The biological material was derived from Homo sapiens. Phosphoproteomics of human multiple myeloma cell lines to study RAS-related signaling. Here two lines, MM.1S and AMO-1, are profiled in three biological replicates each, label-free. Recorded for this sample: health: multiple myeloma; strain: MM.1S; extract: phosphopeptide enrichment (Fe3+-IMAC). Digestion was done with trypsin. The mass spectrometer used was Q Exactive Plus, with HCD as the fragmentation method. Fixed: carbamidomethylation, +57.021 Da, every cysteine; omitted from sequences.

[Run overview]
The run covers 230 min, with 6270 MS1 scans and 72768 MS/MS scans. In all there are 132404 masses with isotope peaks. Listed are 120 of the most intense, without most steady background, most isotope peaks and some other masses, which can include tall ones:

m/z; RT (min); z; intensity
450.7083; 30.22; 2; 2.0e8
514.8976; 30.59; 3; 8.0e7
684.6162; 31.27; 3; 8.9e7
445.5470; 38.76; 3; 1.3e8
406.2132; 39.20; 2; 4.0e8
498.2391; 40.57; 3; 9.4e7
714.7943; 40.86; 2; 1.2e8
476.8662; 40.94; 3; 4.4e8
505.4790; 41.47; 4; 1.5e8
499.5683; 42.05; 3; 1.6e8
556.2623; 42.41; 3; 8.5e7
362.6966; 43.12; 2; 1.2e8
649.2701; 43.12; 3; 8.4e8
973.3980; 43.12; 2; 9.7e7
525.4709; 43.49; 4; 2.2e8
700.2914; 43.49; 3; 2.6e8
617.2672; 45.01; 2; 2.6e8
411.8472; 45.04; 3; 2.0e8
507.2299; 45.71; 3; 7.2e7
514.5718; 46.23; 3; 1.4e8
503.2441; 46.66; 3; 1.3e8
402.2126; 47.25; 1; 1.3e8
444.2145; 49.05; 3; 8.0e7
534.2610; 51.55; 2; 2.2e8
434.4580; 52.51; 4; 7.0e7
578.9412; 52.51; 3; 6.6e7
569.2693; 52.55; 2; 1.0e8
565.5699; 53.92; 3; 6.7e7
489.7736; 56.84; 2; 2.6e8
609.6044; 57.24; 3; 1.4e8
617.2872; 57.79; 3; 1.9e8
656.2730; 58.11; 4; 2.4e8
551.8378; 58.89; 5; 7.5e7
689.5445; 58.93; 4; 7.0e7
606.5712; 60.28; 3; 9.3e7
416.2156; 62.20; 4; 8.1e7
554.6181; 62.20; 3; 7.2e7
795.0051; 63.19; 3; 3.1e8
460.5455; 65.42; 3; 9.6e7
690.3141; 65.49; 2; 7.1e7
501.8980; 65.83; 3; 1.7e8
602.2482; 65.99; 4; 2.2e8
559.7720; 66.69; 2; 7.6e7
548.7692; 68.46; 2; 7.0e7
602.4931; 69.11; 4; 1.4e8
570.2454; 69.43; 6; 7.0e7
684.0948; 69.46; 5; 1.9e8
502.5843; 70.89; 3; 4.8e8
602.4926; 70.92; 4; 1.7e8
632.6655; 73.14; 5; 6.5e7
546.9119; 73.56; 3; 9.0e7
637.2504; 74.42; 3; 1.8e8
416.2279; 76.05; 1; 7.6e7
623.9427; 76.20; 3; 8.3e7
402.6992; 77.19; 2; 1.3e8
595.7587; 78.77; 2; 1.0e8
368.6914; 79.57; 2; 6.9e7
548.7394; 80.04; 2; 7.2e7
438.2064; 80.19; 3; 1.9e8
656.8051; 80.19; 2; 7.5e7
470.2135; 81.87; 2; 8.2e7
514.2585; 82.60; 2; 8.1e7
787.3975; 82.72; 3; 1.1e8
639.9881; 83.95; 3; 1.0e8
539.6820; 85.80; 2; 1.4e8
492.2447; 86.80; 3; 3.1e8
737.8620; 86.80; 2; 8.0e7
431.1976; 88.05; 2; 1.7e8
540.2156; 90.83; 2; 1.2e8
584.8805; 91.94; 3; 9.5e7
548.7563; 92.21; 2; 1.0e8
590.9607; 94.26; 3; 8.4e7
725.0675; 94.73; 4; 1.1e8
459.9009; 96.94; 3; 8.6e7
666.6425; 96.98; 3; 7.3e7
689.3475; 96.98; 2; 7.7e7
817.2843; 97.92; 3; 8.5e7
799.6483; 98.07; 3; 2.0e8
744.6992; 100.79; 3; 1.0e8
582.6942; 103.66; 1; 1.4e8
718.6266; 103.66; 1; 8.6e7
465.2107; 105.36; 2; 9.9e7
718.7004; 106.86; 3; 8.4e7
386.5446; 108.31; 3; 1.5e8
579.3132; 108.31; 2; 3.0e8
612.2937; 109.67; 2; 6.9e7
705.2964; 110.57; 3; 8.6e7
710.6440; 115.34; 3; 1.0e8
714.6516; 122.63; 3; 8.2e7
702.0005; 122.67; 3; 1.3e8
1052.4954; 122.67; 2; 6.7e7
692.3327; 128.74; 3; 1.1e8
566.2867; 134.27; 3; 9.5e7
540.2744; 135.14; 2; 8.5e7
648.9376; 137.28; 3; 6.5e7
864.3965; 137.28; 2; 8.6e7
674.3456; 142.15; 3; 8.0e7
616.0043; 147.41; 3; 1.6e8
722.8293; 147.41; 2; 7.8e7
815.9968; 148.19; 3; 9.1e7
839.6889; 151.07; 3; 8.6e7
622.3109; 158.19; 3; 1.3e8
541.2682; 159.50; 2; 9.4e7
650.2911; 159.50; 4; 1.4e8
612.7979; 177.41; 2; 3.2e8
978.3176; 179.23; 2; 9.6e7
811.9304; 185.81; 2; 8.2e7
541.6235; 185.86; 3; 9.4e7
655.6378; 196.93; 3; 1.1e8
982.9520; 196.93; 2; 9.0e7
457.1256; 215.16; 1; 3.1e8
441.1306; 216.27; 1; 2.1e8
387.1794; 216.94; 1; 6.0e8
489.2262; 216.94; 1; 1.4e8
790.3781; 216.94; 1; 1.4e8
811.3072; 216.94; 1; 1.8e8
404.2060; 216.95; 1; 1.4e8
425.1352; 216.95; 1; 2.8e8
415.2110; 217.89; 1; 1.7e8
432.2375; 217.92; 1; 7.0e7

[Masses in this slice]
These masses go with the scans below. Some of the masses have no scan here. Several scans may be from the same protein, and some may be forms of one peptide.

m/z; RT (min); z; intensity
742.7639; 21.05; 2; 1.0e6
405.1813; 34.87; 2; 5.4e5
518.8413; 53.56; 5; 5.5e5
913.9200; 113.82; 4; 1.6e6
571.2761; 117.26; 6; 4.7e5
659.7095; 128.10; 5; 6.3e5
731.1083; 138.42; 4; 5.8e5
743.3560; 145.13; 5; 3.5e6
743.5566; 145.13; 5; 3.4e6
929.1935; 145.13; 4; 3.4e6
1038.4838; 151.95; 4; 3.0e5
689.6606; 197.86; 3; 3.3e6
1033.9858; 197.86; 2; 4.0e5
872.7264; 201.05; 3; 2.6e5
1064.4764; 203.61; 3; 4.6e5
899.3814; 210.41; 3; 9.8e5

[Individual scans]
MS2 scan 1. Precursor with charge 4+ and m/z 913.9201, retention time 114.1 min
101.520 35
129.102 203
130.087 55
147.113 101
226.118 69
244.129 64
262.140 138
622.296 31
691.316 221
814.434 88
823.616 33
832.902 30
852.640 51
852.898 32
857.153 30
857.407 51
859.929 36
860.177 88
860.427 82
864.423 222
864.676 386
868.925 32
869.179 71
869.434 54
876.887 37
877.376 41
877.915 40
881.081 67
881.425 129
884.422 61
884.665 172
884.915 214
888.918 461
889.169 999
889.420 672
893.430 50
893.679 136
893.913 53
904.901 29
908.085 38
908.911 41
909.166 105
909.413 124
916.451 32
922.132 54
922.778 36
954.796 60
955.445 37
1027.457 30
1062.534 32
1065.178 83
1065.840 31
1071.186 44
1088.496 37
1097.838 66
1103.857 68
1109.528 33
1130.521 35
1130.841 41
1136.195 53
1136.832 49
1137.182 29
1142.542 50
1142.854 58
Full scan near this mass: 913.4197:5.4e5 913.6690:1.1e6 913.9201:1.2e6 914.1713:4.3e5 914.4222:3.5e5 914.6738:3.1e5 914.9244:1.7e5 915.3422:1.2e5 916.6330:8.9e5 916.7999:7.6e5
Peak assignments:
- y1 +K, 147.113
- y2 +D, 262.140
- y7, 814.434
- y15(2+), 881.425
- y25(3+), 954.796
- b5, 622.296
- b15(2+), 876.887
- b29(3+), 1130.521
- y1-18, 129.102
- y1-17, 130.087
- y2-18, 244.129
- b6-98, 691.316
- precursor-98(4+), 888.918
- precursor-18(4+), 908.911
- precursor-17(4+), 909.166
- precursor-98(4+) isotope, 889.169
- precursor-98(4+) 2nd isotope, 889.420
- precursor-17(4+) isotope, 909.413
Matches:
1. TSNRYS(ph)PESQAQSVHHQRPGSRVS(ph)PENLVDK as its M+2 isotope	0.40
2. TSNRYS(ph)PESQAQSVHHQRPGS(ph)RVSPENLVDK as its M+2 isotope	0.05
3. other	0.55
The site of the modification is ambiguous.

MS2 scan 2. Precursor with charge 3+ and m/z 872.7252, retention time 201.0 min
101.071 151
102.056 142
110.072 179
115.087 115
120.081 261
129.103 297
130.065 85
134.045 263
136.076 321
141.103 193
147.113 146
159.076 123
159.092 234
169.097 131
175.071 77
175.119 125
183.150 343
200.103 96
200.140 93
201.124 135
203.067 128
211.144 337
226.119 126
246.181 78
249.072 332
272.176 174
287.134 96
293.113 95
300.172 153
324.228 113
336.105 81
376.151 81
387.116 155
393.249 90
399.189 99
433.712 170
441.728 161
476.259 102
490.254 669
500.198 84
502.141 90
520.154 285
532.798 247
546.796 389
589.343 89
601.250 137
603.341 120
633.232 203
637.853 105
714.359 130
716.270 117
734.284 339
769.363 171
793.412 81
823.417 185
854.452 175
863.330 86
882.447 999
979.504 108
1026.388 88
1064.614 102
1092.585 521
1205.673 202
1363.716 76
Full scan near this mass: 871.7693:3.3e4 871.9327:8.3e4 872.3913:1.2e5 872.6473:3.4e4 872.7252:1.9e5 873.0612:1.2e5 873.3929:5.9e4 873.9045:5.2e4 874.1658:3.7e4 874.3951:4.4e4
Peak assignments:
- y1 +D, 134.045
- y2 +D, 249.072
- y3 +S, 336.105
- b2 +IW, 300.172
- b5 +ERE, 714.359
- b7 +PA, 882.447
- b7(2+), 441.728
- b8 +P, 979.504
- b8(2+), 490.254
- b9 +L, 1092.585
- b9(2+), 546.796
- b10 +L, 1205.673
- b10(2+), 603.341
- y5-98, 520.154
- y6-98, 633.232
- y7-98, 734.284
- y8-98, 863.330
- y9-98, 1026.388
- b11-18(2+), 637.853
- a2, 272.176
- a7, 854.452
- internal-PA-28, 141.103
- internal-SA, 159.076
- internal-PA, 169.097
- internal-DS-28, 175.071
- internal-PL-28, 183.150
- internal-AQ, 200.103
- internal-LS, 201.124
- internal-DS, 203.067
- internal-PL, 211.144
- internal-SAQ, 287.134
- internal-YE, 293.113
- internal-PLL, 324.228
- imm(Q), 101.071
- imm(E), 102.056
- imm(Y), 136.076
- imm(W), 159.092
Matches:
1. IWEREPAPLLSAQYETLS(ph)DSDD as its M+1 isotope	0.85
2. other	0.15

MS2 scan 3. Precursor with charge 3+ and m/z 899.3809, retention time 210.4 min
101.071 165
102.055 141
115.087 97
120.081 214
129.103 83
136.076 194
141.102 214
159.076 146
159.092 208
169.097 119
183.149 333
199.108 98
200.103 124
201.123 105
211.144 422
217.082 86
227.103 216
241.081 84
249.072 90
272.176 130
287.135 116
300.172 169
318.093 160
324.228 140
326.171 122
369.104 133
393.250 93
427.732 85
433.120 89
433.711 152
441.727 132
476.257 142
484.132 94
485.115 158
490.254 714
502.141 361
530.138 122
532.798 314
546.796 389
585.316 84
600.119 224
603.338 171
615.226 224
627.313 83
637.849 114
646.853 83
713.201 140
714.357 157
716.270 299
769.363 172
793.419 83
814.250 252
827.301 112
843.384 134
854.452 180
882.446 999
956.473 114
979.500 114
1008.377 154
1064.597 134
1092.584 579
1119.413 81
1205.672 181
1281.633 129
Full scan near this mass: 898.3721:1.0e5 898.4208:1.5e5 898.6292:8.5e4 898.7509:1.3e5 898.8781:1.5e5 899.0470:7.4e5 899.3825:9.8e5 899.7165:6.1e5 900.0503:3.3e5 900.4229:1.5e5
Peak assignments:
- y2 +DD, 249.072
- b2 +IW, 300.172
- b4 +ER, 585.316
- b5 +E, 714.357
- b7 +PA, 882.446
- b7(2+), 441.727
- b8 +P, 979.500
- b8(2+), 490.254
- b9 +L, 1092.584
- b9(2+), 546.796
- b10 +L, 1205.672
- b10(2+), 603.338
- b11(2+) +S, 646.853
- y3-98, 318.093
- y4-98, 433.120
- y5-98, 600.119
- y6-98, 713.201
- y7-98, 814.250
- b11-18(2+), 637.849
- a2, 272.176
- a7, 854.452
- a9, 1064.597
- internal-PA-28, 141.102
- internal-SA, 159.076
- internal-PA, 169.097
- internal-PL-28, 183.149
- internal-EP-28, 199.108
- internal-AQ, 200.103
- internal-LS, 201.123
- internal-PL, 211.144
- internal-EP, 227.103
- internal-SAQ, 287.135
- internal-PLL, 324.228
- imm(Q), 101.071
- imm(E), 102.055
- imm(Y), 136.076
- imm(W), 159.092
Matches:
1. IWEREPAPLLSAQYETLS(ph)DS(ph)DD as its M+1 isotope	0.90

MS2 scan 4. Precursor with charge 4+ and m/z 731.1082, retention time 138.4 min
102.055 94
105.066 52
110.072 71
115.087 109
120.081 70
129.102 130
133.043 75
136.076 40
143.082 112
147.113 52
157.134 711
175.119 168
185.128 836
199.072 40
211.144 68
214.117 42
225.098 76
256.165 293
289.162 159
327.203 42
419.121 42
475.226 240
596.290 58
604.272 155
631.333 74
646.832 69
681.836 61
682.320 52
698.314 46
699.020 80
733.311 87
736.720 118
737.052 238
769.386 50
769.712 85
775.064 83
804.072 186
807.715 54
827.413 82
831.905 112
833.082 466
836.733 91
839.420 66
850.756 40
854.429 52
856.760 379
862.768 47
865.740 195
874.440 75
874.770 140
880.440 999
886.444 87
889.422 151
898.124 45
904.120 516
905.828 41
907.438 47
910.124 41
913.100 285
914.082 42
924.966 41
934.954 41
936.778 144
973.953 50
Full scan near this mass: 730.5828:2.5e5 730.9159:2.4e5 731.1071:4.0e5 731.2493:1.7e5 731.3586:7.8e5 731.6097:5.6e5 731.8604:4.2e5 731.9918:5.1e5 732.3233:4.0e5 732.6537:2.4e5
Peak assignments:
- y1 +R, 175.119
- y5, 631.333
- y20(3+), 769.386
- y21(3+) +D, 807.715
- y22(3+) +S, 836.733
- y23(3+) +S, 865.740
- y24(3+) +A, 889.422
- y25(3+) +A, 913.100
- y26(3+) +A, 936.778
- b2 +IA, 185.128
- b3 +A, 256.165
- b4 +A, 327.203
- y8-98, 854.429
- y12-98(2+), 646.832
- y16-98(2+), 831.905
- b9-18, 874.440
- a2, 157.134
- internal-AAA, 214.117
- imm(E), 102.055
- imm(H), 110.072
- imm(Y), 136.076
Matches:
1. IAAASSDLYLRPGSEQPGRPGS(ph)HGYVR	0.80
2. other	0.20

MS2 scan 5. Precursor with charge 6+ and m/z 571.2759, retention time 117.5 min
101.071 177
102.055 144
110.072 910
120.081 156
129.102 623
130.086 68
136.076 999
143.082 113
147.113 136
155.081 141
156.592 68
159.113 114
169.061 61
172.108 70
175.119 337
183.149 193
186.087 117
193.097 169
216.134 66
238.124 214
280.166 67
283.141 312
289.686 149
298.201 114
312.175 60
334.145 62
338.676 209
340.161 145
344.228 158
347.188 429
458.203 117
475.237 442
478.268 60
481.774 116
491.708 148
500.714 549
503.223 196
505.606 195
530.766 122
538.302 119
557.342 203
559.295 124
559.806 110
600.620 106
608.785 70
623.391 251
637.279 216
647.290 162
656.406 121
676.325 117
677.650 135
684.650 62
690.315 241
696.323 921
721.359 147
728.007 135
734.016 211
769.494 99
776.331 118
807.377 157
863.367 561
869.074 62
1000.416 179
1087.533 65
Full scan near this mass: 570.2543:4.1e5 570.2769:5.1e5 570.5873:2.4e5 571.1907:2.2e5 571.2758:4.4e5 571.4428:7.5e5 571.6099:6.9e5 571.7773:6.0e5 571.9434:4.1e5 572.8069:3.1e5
Peak assignments:
- y1 +R, 175.119
- y2 +H, 312.175
- y2(2+), 156.592
- y3 +Y, 475.237
- y3(2+), 238.124
- y5 +GD, 647.290
- y6 +E, 776.331
- y7 +S, 863.367
- y8 +H, 1000.416
- y8(2+), 500.714
- y8(3+), 334.145
- y11(2+) +SSV, 637.279
- y16(3+), 600.620
- y19(3+) +GTE, 696.323
- y20(3+) +L, 734.016
- y22(3+) +GY, 807.377
- y24(3+) +GQ, 869.074
- b2 +KS, 216.134
- b3 +K, 344.228
- b6 +S(ph)PI, 721.359
- b10(2+), 530.766
- y8-18(2+), 491.708
- b6-98, 623.391
- b10-98(2+), 481.774
- internal-PG, 155.081
- internal-GQ, 186.087
- internal-PGQ, 283.141
- internal-PGQG, 340.161
- internal-PGQGY, 503.223
- imm(Q), 101.071
- imm(E), 102.055
- imm(H), 110.072
- imm(Y), 136.076
Matches:
1. KSKS(ph)PIPGQGYLGTERPSSVSSVHSEGDYHR	0.98

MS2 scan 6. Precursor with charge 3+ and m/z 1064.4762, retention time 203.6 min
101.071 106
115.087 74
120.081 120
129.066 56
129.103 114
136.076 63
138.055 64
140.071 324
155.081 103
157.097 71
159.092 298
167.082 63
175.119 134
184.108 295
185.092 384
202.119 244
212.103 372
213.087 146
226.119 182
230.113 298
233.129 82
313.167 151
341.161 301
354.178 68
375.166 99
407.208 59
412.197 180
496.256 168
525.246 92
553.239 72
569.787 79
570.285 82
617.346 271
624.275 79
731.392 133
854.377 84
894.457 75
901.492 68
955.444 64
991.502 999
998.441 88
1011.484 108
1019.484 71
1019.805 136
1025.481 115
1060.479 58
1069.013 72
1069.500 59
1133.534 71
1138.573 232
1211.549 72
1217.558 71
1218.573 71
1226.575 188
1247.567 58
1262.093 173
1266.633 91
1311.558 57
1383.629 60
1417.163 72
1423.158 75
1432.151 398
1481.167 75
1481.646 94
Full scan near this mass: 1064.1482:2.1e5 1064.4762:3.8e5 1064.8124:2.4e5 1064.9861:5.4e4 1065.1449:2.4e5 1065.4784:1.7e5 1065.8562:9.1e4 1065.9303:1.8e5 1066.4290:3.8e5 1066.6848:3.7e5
Peak assignments:
- y1 +R, 175.119
- y3 +TM, 407.208
- y5 +PL, 617.346
- y6 +N, 731.392
- y7 +Y, 894.457
- y8 +P, 991.502
- y8(2+), 496.256
- y9 +F, 1138.573
- y9(2+), 569.787
- y10 +Q, 1266.633
- y18(2+), 1060.479
- y25(2+), 1481.167
- b2 +QT, 230.113
- y18-98(2+), 1011.484
- y19-98(2+), 1069.013
- y20-98(2+), 1133.534
- y21-98(2+), 1226.575
- y22-98(2+), 1262.093
- y25-98(2+), 1432.151
- b2-18, 212.103
- b2-17, 213.087
- b5-17, 553.239
- b6-17, 624.275
- b13-17, 1481.646
- b24-18(2+), 1383.629
- a1, 101.071
- a2, 202.119
- internal-PG, 155.081
- internal-PS-28, 157.097
- internal-PS-18, 167.082
- internal-PS, 185.092
- internal-PGW, 341.161
- internal-PYN, 375.166
- internal-PGWA, 412.197
- imm(F), 120.081
- imm(Y), 136.076
- imm(W), 159.092
- y9(2+) isotope, 570.285
Matches:
1. QTPGWAWEDRPSSTGS(ph)TQFPYNPLTMR as its M+1 isotope	0.40
2. QTPGWAWEDRPSST(ph)GSTQFPYNPLTMR as its M+1 isotope	0.20
3. QTPGWAWEDRPSSTGST(ph)QFPYNPLTMR as its M+1 isotope	0.15
4. QTPGWAWEDRPS(ph)STGSTQFPYNPLTMR as its M+1 isotope	0.10
The site of the modification is ambiguous.

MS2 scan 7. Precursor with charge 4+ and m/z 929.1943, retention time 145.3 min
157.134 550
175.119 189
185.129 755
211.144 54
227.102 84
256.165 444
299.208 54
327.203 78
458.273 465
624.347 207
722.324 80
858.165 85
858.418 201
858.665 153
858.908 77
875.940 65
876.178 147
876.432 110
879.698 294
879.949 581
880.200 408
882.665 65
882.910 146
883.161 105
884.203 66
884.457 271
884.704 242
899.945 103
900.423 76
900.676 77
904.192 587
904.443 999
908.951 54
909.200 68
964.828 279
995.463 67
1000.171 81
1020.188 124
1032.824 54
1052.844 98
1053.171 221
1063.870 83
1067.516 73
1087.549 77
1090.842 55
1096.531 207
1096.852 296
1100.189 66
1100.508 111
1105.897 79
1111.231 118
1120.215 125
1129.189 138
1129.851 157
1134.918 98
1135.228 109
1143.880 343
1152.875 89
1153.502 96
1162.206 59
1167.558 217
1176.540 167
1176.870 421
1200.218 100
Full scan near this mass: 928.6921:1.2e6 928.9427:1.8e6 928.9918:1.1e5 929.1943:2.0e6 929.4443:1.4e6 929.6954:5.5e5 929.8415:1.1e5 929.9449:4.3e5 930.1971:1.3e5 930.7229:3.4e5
Peak assignments:
- y1 +R, 175.119
- y4 +PSV, 458.273
- y6 +PS(ph), 722.324
- y27(3+), 1032.824
- y30(3+) +SSD, 1129.189
- y31(3+) +A, 1152.875
- y32(3+) +A, 1176.540
- y32(4+), 882.665
- y33(3+) +A, 1200.218
- y33(4+), 900.423
- b2 +IA, 185.129
- b3 +A, 256.165
- b4 +A, 327.203
- y6-98, 624.347
- a2, 157.134
- a4, 299.208
- precursor-98(4+), 904.192
- y32(4+) isotope, 882.910
- y32(4+) 2nd isotope, 883.161
- y33(4+) isotope, 900.676
- precursor-98(4+) isotope, 904.443
- y32(3+) isotope, 1176.870
Matches:
1. IAAASSDLYLRPGSEQPGRPGSHGYVRS(ph)PS(ph)PSVR as its M+2 isotope	0.30
2. IAAASS(ph)DLYLRPGSEQPGRPGSHGYVRSPS(ph)PSVR as its M+2 isotope	0.20
3. IAAAS(ph)SDLYLRPGSEQPGRPGSHGYVRSPS(ph)PSVR as its M+2 isotope	0.15
4. IAAASSDLYLRPGS(ph)EQPGRPGSHGYVRSPS(ph)PSVR as its M+2 isotope	0.10
5. other	0.25
The site of the modification is ambiguous.

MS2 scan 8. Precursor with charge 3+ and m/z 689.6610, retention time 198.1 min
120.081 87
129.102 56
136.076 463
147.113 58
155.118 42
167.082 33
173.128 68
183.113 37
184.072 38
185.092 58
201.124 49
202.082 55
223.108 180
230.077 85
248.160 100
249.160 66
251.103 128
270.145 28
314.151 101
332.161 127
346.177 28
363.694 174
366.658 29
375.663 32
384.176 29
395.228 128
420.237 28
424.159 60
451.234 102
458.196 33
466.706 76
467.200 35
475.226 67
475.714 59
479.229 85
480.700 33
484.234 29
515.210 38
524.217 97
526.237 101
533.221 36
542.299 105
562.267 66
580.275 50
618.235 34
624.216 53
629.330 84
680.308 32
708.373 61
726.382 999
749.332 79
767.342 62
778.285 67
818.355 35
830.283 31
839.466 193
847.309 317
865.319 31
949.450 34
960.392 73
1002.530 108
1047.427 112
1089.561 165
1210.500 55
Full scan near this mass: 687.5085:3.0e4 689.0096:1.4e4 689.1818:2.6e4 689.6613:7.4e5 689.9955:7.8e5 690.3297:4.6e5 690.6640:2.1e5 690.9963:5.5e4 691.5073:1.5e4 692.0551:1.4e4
Peak assignments:
- y1 +K, 147.113
- y2 +T, 248.160
- y3 +F, 395.228
- y4 +F, 542.299
- y5 +S, 629.330
- y6 +P, 726.382
- y6(2+), 363.694
- y7 +L, 839.466
- y7(2+), 420.237
- y8 +Y, 1002.530
- y9 +S, 1089.561
- b2 +ND, 230.077
- b5 +ARS(ph), 624.216
- b7 +PG, 778.285
- b8 +S, 865.319
- b10(2+) +IS, 533.221
- y1-18, 129.102
- y6-18, 708.373
- b5-98, 526.237
- b7-98, 680.308
- b8-98, 767.342
- b8-18, 847.309
- b8-98(2+), 384.176
- b8-18(2+), 424.159
- b9-18, 960.392
- b9-18(2+), 480.700
- b10-18, 1047.427
- b10-98(2+), 484.234
- b10-18(2+), 524.217
- a2, 202.082
- internal-PS-18, 167.082
- internal-SI-28, 173.128
- internal-SI-18, 183.113
- internal-PS, 185.092
- internal-SI, 201.124
- internal-SY-28, 223.108
- internal-SY, 251.103
- internal-PSF-18, 314.151
- internal-PSF, 332.161
- internal-PSFF, 479.229
- internal-PSFFT, 580.275
- imm(F), 120.081
- imm(Y), 136.076
Matches:
1. NDARS(ph)PGSISYLPSFFTK	0.99

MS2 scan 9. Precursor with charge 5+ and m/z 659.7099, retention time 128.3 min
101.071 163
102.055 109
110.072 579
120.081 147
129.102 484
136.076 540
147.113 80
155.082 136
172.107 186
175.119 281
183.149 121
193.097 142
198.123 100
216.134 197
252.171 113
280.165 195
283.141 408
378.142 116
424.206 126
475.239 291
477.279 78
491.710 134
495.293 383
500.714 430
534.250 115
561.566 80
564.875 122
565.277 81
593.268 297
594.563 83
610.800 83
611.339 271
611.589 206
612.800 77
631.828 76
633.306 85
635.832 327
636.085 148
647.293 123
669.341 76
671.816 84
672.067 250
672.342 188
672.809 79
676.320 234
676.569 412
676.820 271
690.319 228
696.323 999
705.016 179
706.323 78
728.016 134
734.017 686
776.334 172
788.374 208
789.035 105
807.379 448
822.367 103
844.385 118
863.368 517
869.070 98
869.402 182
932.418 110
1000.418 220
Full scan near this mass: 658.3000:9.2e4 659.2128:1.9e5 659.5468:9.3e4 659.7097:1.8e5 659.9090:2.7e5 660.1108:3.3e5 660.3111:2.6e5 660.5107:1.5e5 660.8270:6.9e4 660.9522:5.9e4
Relative to scan 5, this peptide measures about 128.10 Da lighter. The peaks in common include that scan's y6, y7, y8, y8(2+), y19(3+), y20(3+), y22(3+) and y24(3+). Moved by the same mass: scan 5's b3 to 216.134 (b2 here), b6 to 593.268 (b5 here).
Peak assignments:
- y1 +R, 175.119
- y3 +YH, 475.239
- y5 +GD, 647.293
- y6 +E, 776.334
- y7 +S, 863.368
- y8 +H, 1000.418
- y8(2+), 500.714
- y15(2+), 822.367
- y19(3+), 696.323
- y20(3+) +L, 734.017
- y21(3+) +Y, 788.374
- y22(3+) +G, 807.379
- y24(3+) +GQ, 869.070
- b2 +SK, 216.134
- b5 +S(ph)PI, 593.268
- b6 +P, 690.319
- b9 +GQG, 932.418
- b12(2+) +YLG, 633.306
- y8-18(2+), 491.710
- b2-18, 198.123
- b5-98, 495.293
- a5, 565.277
- internal-PG, 155.082
- internal-PGQ, 283.141
- internal-S(ph)PI, 378.142
- imm(Q), 101.071
- imm(E), 102.055
- imm(H), 110.072
- imm(Y), 136.076
- y24(3+) isotope, 869.402
Matches:
1. SKS(ph)PIPGQGYLGTERPSSVSSVHSEGDYHR	0.95
2. S(ph)KSPIPGQGYLGTERPSSVSSVHSEGDYHR	0.05
The site of the modification is ambiguous.

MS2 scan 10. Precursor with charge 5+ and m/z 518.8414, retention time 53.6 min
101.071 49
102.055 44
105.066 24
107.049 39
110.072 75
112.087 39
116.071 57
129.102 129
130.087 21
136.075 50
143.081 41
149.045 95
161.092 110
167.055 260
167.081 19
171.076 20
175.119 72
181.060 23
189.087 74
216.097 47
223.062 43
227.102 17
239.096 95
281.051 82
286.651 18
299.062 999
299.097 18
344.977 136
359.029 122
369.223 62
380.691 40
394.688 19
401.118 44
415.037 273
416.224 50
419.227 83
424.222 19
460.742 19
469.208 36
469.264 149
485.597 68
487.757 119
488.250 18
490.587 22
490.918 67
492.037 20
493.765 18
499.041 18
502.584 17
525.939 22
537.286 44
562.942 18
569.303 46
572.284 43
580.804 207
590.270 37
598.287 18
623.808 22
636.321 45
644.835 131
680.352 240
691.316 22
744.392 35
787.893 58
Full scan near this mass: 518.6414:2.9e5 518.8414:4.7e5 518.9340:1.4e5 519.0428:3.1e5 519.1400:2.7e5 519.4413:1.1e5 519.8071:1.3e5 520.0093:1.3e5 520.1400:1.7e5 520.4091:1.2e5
Peak assignments:
- y1 +R, 175.119
- y4 +PGS, 416.224
- y7(2+) +HQR, 419.227
- y8(2+) +H, 487.757
- y9(2+) +V, 537.286
- y10(2+) +S, 580.804
- y11(2+) +Q, 644.835
- y12(2+) +A, 680.352
- y13(2+) +Q, 744.392
- y14(2+) +S, 787.893
- b2 +TS, 189.087
- y10-17(2+), 572.284
- y11-17(2+), 636.321
- b2-18, 171.076
- b6-98, 691.316
- b7-98(2+), 394.688
- a2, 161.092
- precursor-98(5+), 499.041
- imm(Q), 101.071
- imm(E), 102.055
- imm(H), 110.072
- imm(R-17), 112.087
- imm(Y), 136.075
Matches:
1. TSNRYS(ph)PESQAQSVHHQRPGSR as its M+1 isotope	0.90
2. TS(ph)NRYSPESQAQSVHHQRPGSR as its M+1 isotope	0.05
The site of the modification is ambiguous.

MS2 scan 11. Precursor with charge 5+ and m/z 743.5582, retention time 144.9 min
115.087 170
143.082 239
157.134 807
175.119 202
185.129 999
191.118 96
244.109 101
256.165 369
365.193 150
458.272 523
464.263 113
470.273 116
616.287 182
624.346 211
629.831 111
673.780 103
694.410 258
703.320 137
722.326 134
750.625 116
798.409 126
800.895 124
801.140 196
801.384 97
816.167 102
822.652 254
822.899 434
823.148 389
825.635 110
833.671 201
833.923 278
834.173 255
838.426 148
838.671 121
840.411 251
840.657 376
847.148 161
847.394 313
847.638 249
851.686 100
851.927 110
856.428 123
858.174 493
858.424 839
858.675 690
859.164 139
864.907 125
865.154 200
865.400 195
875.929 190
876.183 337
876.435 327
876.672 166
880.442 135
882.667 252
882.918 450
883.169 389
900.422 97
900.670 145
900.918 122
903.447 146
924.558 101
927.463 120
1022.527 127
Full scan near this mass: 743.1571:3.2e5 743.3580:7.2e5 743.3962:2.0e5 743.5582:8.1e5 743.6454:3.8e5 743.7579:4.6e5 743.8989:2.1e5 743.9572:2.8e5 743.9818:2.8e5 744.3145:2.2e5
Peak assignments:
- y1 +R, 175.119
- y4 +PSV, 458.272
- y6 +PS(ph), 722.326
- b2 +IA, 185.129
- b3 +A, 256.165
- y6-98, 624.346
- y11-18(2+), 673.780
- a2, 157.134
Matches:
1. IAAASSDLYLRPGSEQPGRPGSHGYVRS(ph)PS(ph)PSVR as its M+2 isotope	0.40
2. IAAASSDLYLRPGSEQPGRPGS(ph)HGYVRSPS(ph)PSVR as its M+2 isotope	0.10
3. other	0.50
The site of the modification is ambiguous.

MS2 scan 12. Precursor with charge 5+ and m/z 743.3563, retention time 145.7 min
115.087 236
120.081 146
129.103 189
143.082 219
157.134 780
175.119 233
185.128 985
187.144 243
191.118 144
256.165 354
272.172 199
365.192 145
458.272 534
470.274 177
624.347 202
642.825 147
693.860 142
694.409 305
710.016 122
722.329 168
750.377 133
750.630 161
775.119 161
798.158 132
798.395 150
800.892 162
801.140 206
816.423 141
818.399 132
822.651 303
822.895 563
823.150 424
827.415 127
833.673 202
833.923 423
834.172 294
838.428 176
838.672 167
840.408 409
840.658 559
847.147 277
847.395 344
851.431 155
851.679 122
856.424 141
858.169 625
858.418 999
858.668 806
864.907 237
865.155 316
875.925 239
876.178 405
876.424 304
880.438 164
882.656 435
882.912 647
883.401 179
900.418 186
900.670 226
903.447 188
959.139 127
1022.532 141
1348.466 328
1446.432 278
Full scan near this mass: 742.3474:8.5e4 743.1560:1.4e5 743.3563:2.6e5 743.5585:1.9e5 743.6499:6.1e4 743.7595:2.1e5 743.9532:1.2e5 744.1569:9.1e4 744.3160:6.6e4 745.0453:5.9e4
Peak assignments:
- y1 +R, 175.119
- y4 +PSV, 458.272
- y6 +PS(ph), 722.329
- b2 +IA, 185.128
- b3 +A, 256.165
- y6-98, 624.347
- a2, 157.134
Matches:
1. IAAASSDLYLRPGSEQPGRPGSHGYVRS(ph)PS(ph)PSVR as its M+1 isotope	0.40
2. IAAASSDLYLRPGSEQPGRPGS(ph)HGYVRSPS(ph)PSVR as its M+1 isotope	0.10
3. other	0.50
The site of the modification is ambiguous.

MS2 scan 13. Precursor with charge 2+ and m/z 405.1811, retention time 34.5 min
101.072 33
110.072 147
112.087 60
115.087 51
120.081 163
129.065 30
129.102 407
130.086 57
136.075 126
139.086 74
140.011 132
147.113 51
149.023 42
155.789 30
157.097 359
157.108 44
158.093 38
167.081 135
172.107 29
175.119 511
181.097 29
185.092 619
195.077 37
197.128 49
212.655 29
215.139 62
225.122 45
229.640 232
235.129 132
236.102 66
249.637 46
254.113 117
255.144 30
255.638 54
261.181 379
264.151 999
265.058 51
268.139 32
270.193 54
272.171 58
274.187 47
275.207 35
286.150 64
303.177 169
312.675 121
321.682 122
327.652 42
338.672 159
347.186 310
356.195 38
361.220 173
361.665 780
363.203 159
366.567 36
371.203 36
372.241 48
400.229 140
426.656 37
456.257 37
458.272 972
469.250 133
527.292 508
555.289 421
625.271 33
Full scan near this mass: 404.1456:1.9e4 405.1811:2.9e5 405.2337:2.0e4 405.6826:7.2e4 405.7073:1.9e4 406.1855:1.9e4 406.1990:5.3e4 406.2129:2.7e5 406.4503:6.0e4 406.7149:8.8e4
Peak assignments:
- y1 +R, 175.119
- y2 +V, 274.187
- y3 +S, 361.220
- y4 +P, 458.272
- y4(2+), 229.640
- y5 +S(ph), 625.271
- y6(2+) +P, 361.665
- b2 +SP, 185.092
- y1-18, 157.108
- y1-17, 158.093
- y5-98, 527.292
- y5-98(2+), 264.151
- y6-98(2+), 312.675
- b2-18, 167.081
- b3-98, 254.113
- a2, 157.097
- precursor-98(2+), 356.195
- internal-PS(ph), 265.058
- imm(R-17), 112.087
Matches:
1. SPS(ph)PSVR	0.99

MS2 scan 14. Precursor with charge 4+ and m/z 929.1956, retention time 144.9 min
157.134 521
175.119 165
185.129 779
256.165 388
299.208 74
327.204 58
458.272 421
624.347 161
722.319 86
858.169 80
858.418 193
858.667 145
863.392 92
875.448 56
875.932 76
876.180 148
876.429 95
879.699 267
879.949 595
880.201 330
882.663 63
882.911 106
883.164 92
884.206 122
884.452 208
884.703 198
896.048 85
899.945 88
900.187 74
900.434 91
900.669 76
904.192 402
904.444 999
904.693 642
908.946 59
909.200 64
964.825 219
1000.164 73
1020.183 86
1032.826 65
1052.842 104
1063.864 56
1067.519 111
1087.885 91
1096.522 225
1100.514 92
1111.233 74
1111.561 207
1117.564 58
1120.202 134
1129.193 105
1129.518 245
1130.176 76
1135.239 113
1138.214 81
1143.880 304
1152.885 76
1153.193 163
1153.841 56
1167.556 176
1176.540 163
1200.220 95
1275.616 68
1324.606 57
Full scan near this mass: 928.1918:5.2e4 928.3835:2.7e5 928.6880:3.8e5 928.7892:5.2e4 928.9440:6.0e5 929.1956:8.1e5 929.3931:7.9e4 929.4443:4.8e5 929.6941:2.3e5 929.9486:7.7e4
Peak assignments:
- y1 +R, 175.119
- y4 +PSV, 458.272
- y6 +PS(ph), 722.319
- y27(3+), 1032.826
- y30(3+) +SSD, 1129.193
- y31(3+) +A, 1152.885
- y32(3+) +A, 1176.540
- y32(4+), 882.663
- y33(3+) +A, 1200.220
- b2 +IA, 185.129
- b3 +A, 256.165
- b4 +A, 327.204
- y6-98, 624.347
- b25-18(2+), 1275.616
- a2, 157.134
- a4, 299.208
- precursor-98(4+), 904.192
- y32(4+) isotope, 882.911
- y32(4+) 2nd isotope, 883.164
- precursor-98(4+) isotope, 904.444
- precursor-98(4+) 2nd isotope, 904.693
- y30(3+) isotope, 1129.518
Matches:
1. IAAASSDLYLRPGSEQPGRPGSHGYVRS(ph)PS(ph)PSVR as its M+2 isotope	0.15
2. IAAASS(ph)DLYLRPGSEQPGRPGSHGYVRSPS(ph)PSVR as its M+2 isotope	0.15
3. IAAAS(ph)SDLYLRPGSEQPGRPGSHGYVRSPS(ph)PSVR as its M+2 isotope	0.10
4. IAAASSDLYLRPGS(ph)EQPGRPGSHGYVRSPS(ph)PSVR as its M+2 isotope	0.05
5. other	0.55
The site of the modification is ambiguous.

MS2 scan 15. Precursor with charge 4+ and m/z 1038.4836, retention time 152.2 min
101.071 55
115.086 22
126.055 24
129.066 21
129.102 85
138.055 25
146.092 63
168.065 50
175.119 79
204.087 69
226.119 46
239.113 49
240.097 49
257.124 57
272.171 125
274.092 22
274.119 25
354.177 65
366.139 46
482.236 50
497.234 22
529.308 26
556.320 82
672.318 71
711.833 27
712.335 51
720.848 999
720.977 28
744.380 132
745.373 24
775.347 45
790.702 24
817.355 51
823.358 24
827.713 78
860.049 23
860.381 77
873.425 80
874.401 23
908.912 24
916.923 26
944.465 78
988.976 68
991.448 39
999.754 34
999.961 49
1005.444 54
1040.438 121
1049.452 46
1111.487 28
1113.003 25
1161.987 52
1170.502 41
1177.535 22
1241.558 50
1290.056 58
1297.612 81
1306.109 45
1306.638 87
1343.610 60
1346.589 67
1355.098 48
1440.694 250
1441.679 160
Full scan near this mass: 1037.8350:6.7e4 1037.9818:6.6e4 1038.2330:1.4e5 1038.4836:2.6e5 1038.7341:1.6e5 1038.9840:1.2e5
Peak assignments:
- y1 +R, 175.119
- y2 +P, 272.171
- y5 +GQV, 556.320
- y7 +GM, 744.380
- y8 +E, 873.425
- y9 +A, 944.465
- y13(2+), 672.318
- y14 +P, 1440.694
- y14(2+), 720.848
- b19(2+), 1170.502
- b20(3+) +Q, 823.358
- b22(2+) +QL, 1355.098
- y14-18(2+), 711.833
- y14-17(2+), 712.335
- b2-18, 274.119
- b15-98(2+), 916.923
- b16-18(2+), 1005.444
- b17-17(2+), 1049.452
- b19-17(2+), 1161.987
- b21-17(2+), 1290.056
- b22-98(2+), 1306.109
- b22-17(2+), 1346.589
- a1, 101.071
- internal-PQ, 226.119
- internal-QQ, 257.124
- internal-PQQ, 354.177
- internal-PQQQ, 482.236
- internal-PPSSQ, 497.234
Matches:
1. QYEGPLHHYRPQQES(ph)PSPQQQLPPSSQAEGMGQVPR as its M+2 isotope	0.70
2. QYEGPLHHYRPQQESPS(ph)PQQQLPPSSQAEGMGQVPR as its M+2 isotope	0.15
The site of the modification is ambiguous.

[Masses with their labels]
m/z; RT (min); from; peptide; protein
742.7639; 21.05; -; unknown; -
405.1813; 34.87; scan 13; SPS(ph)PSVR; NCOR1 (or a close relative)
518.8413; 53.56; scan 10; TSNRYS(ph)PESQAQSVHHQRPGSR as its M+1 isotope (site uncertain); NCOR1
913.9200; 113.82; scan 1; TSNRYS(ph)PESQAQSVHHQRPGSRVS(ph)PENLVDK as its M+2 isotope (only a guess); NCOR1, if the peptide is right
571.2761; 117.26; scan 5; KSKS(ph)PIPGQGYLGTERPSSVSSVHSEGDYHR; NCOR1
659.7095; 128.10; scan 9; SKS(ph)PIPGQGYLGTERPSSVSSVHSEGDYHR (site uncertain); NCOR1
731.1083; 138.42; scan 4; IAAASSDLYLRPGSEQPGRPGS(ph)HGYVR (uncertain); NCOR1, if the peptide is right
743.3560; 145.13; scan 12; IAAASSDLYLRPGSEQPGRPGSHGYVRS(ph)PS(ph)PSVR as its M+1 isotope (only a guess); NCOR1, if the peptide is right
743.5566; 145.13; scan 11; IAAASSDLYLRPGSEQPGRPGSHGYVRS(ph)PS(ph)PSVR as its M+2 isotope (only a guess); NCOR1, if the peptide is right
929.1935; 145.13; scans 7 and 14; IAAASSDLYLRPGSEQPGRPGSHGYVRS(ph)PS(ph)PSVR as its M+2 isotope (only a guess); NCOR1, if the peptide is right
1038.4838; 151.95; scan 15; QYEGPLHHYRPQQES(ph)PSPQQQLPPSSQAEGMGQVPR as its M+2 isotope (site uncertain); NCOR1
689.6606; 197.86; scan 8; NDARS(ph)PGSISYLPSFFTK; NCOR1
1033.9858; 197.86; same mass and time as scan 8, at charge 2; NDARS(ph)PGSISYLPSFFTK; NCOR1
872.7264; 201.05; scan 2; IWEREPAPLLSAQYETLS(ph)DSDD as its M+1 isotope; NCOR1
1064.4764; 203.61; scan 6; QTPGWAWEDRPSSTGS(ph)TQFPYNPLTMR as its M+1 isotope (site uncertain); NCOR1
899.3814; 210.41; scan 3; IWEREPAPLLSAQYETLS(ph)DS(ph)DD as its M+1 isotope; NCOR1

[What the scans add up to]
- Scans 2, 3, 5, 6, 8, 9, 10, 13 and 15: 8 peptides of Nuclear receptor corepressor 1 (NCOR1, O75376). These scans cover residues 1756-1762, 2009-2044, 2097-2118, 2180-2197, 2334-2391 and 2419-2440 of its 2440 residues. 1 of the peptides could also come from a close relative. Scans 1, 4, 7, 11, 12 and 14 may belong here too.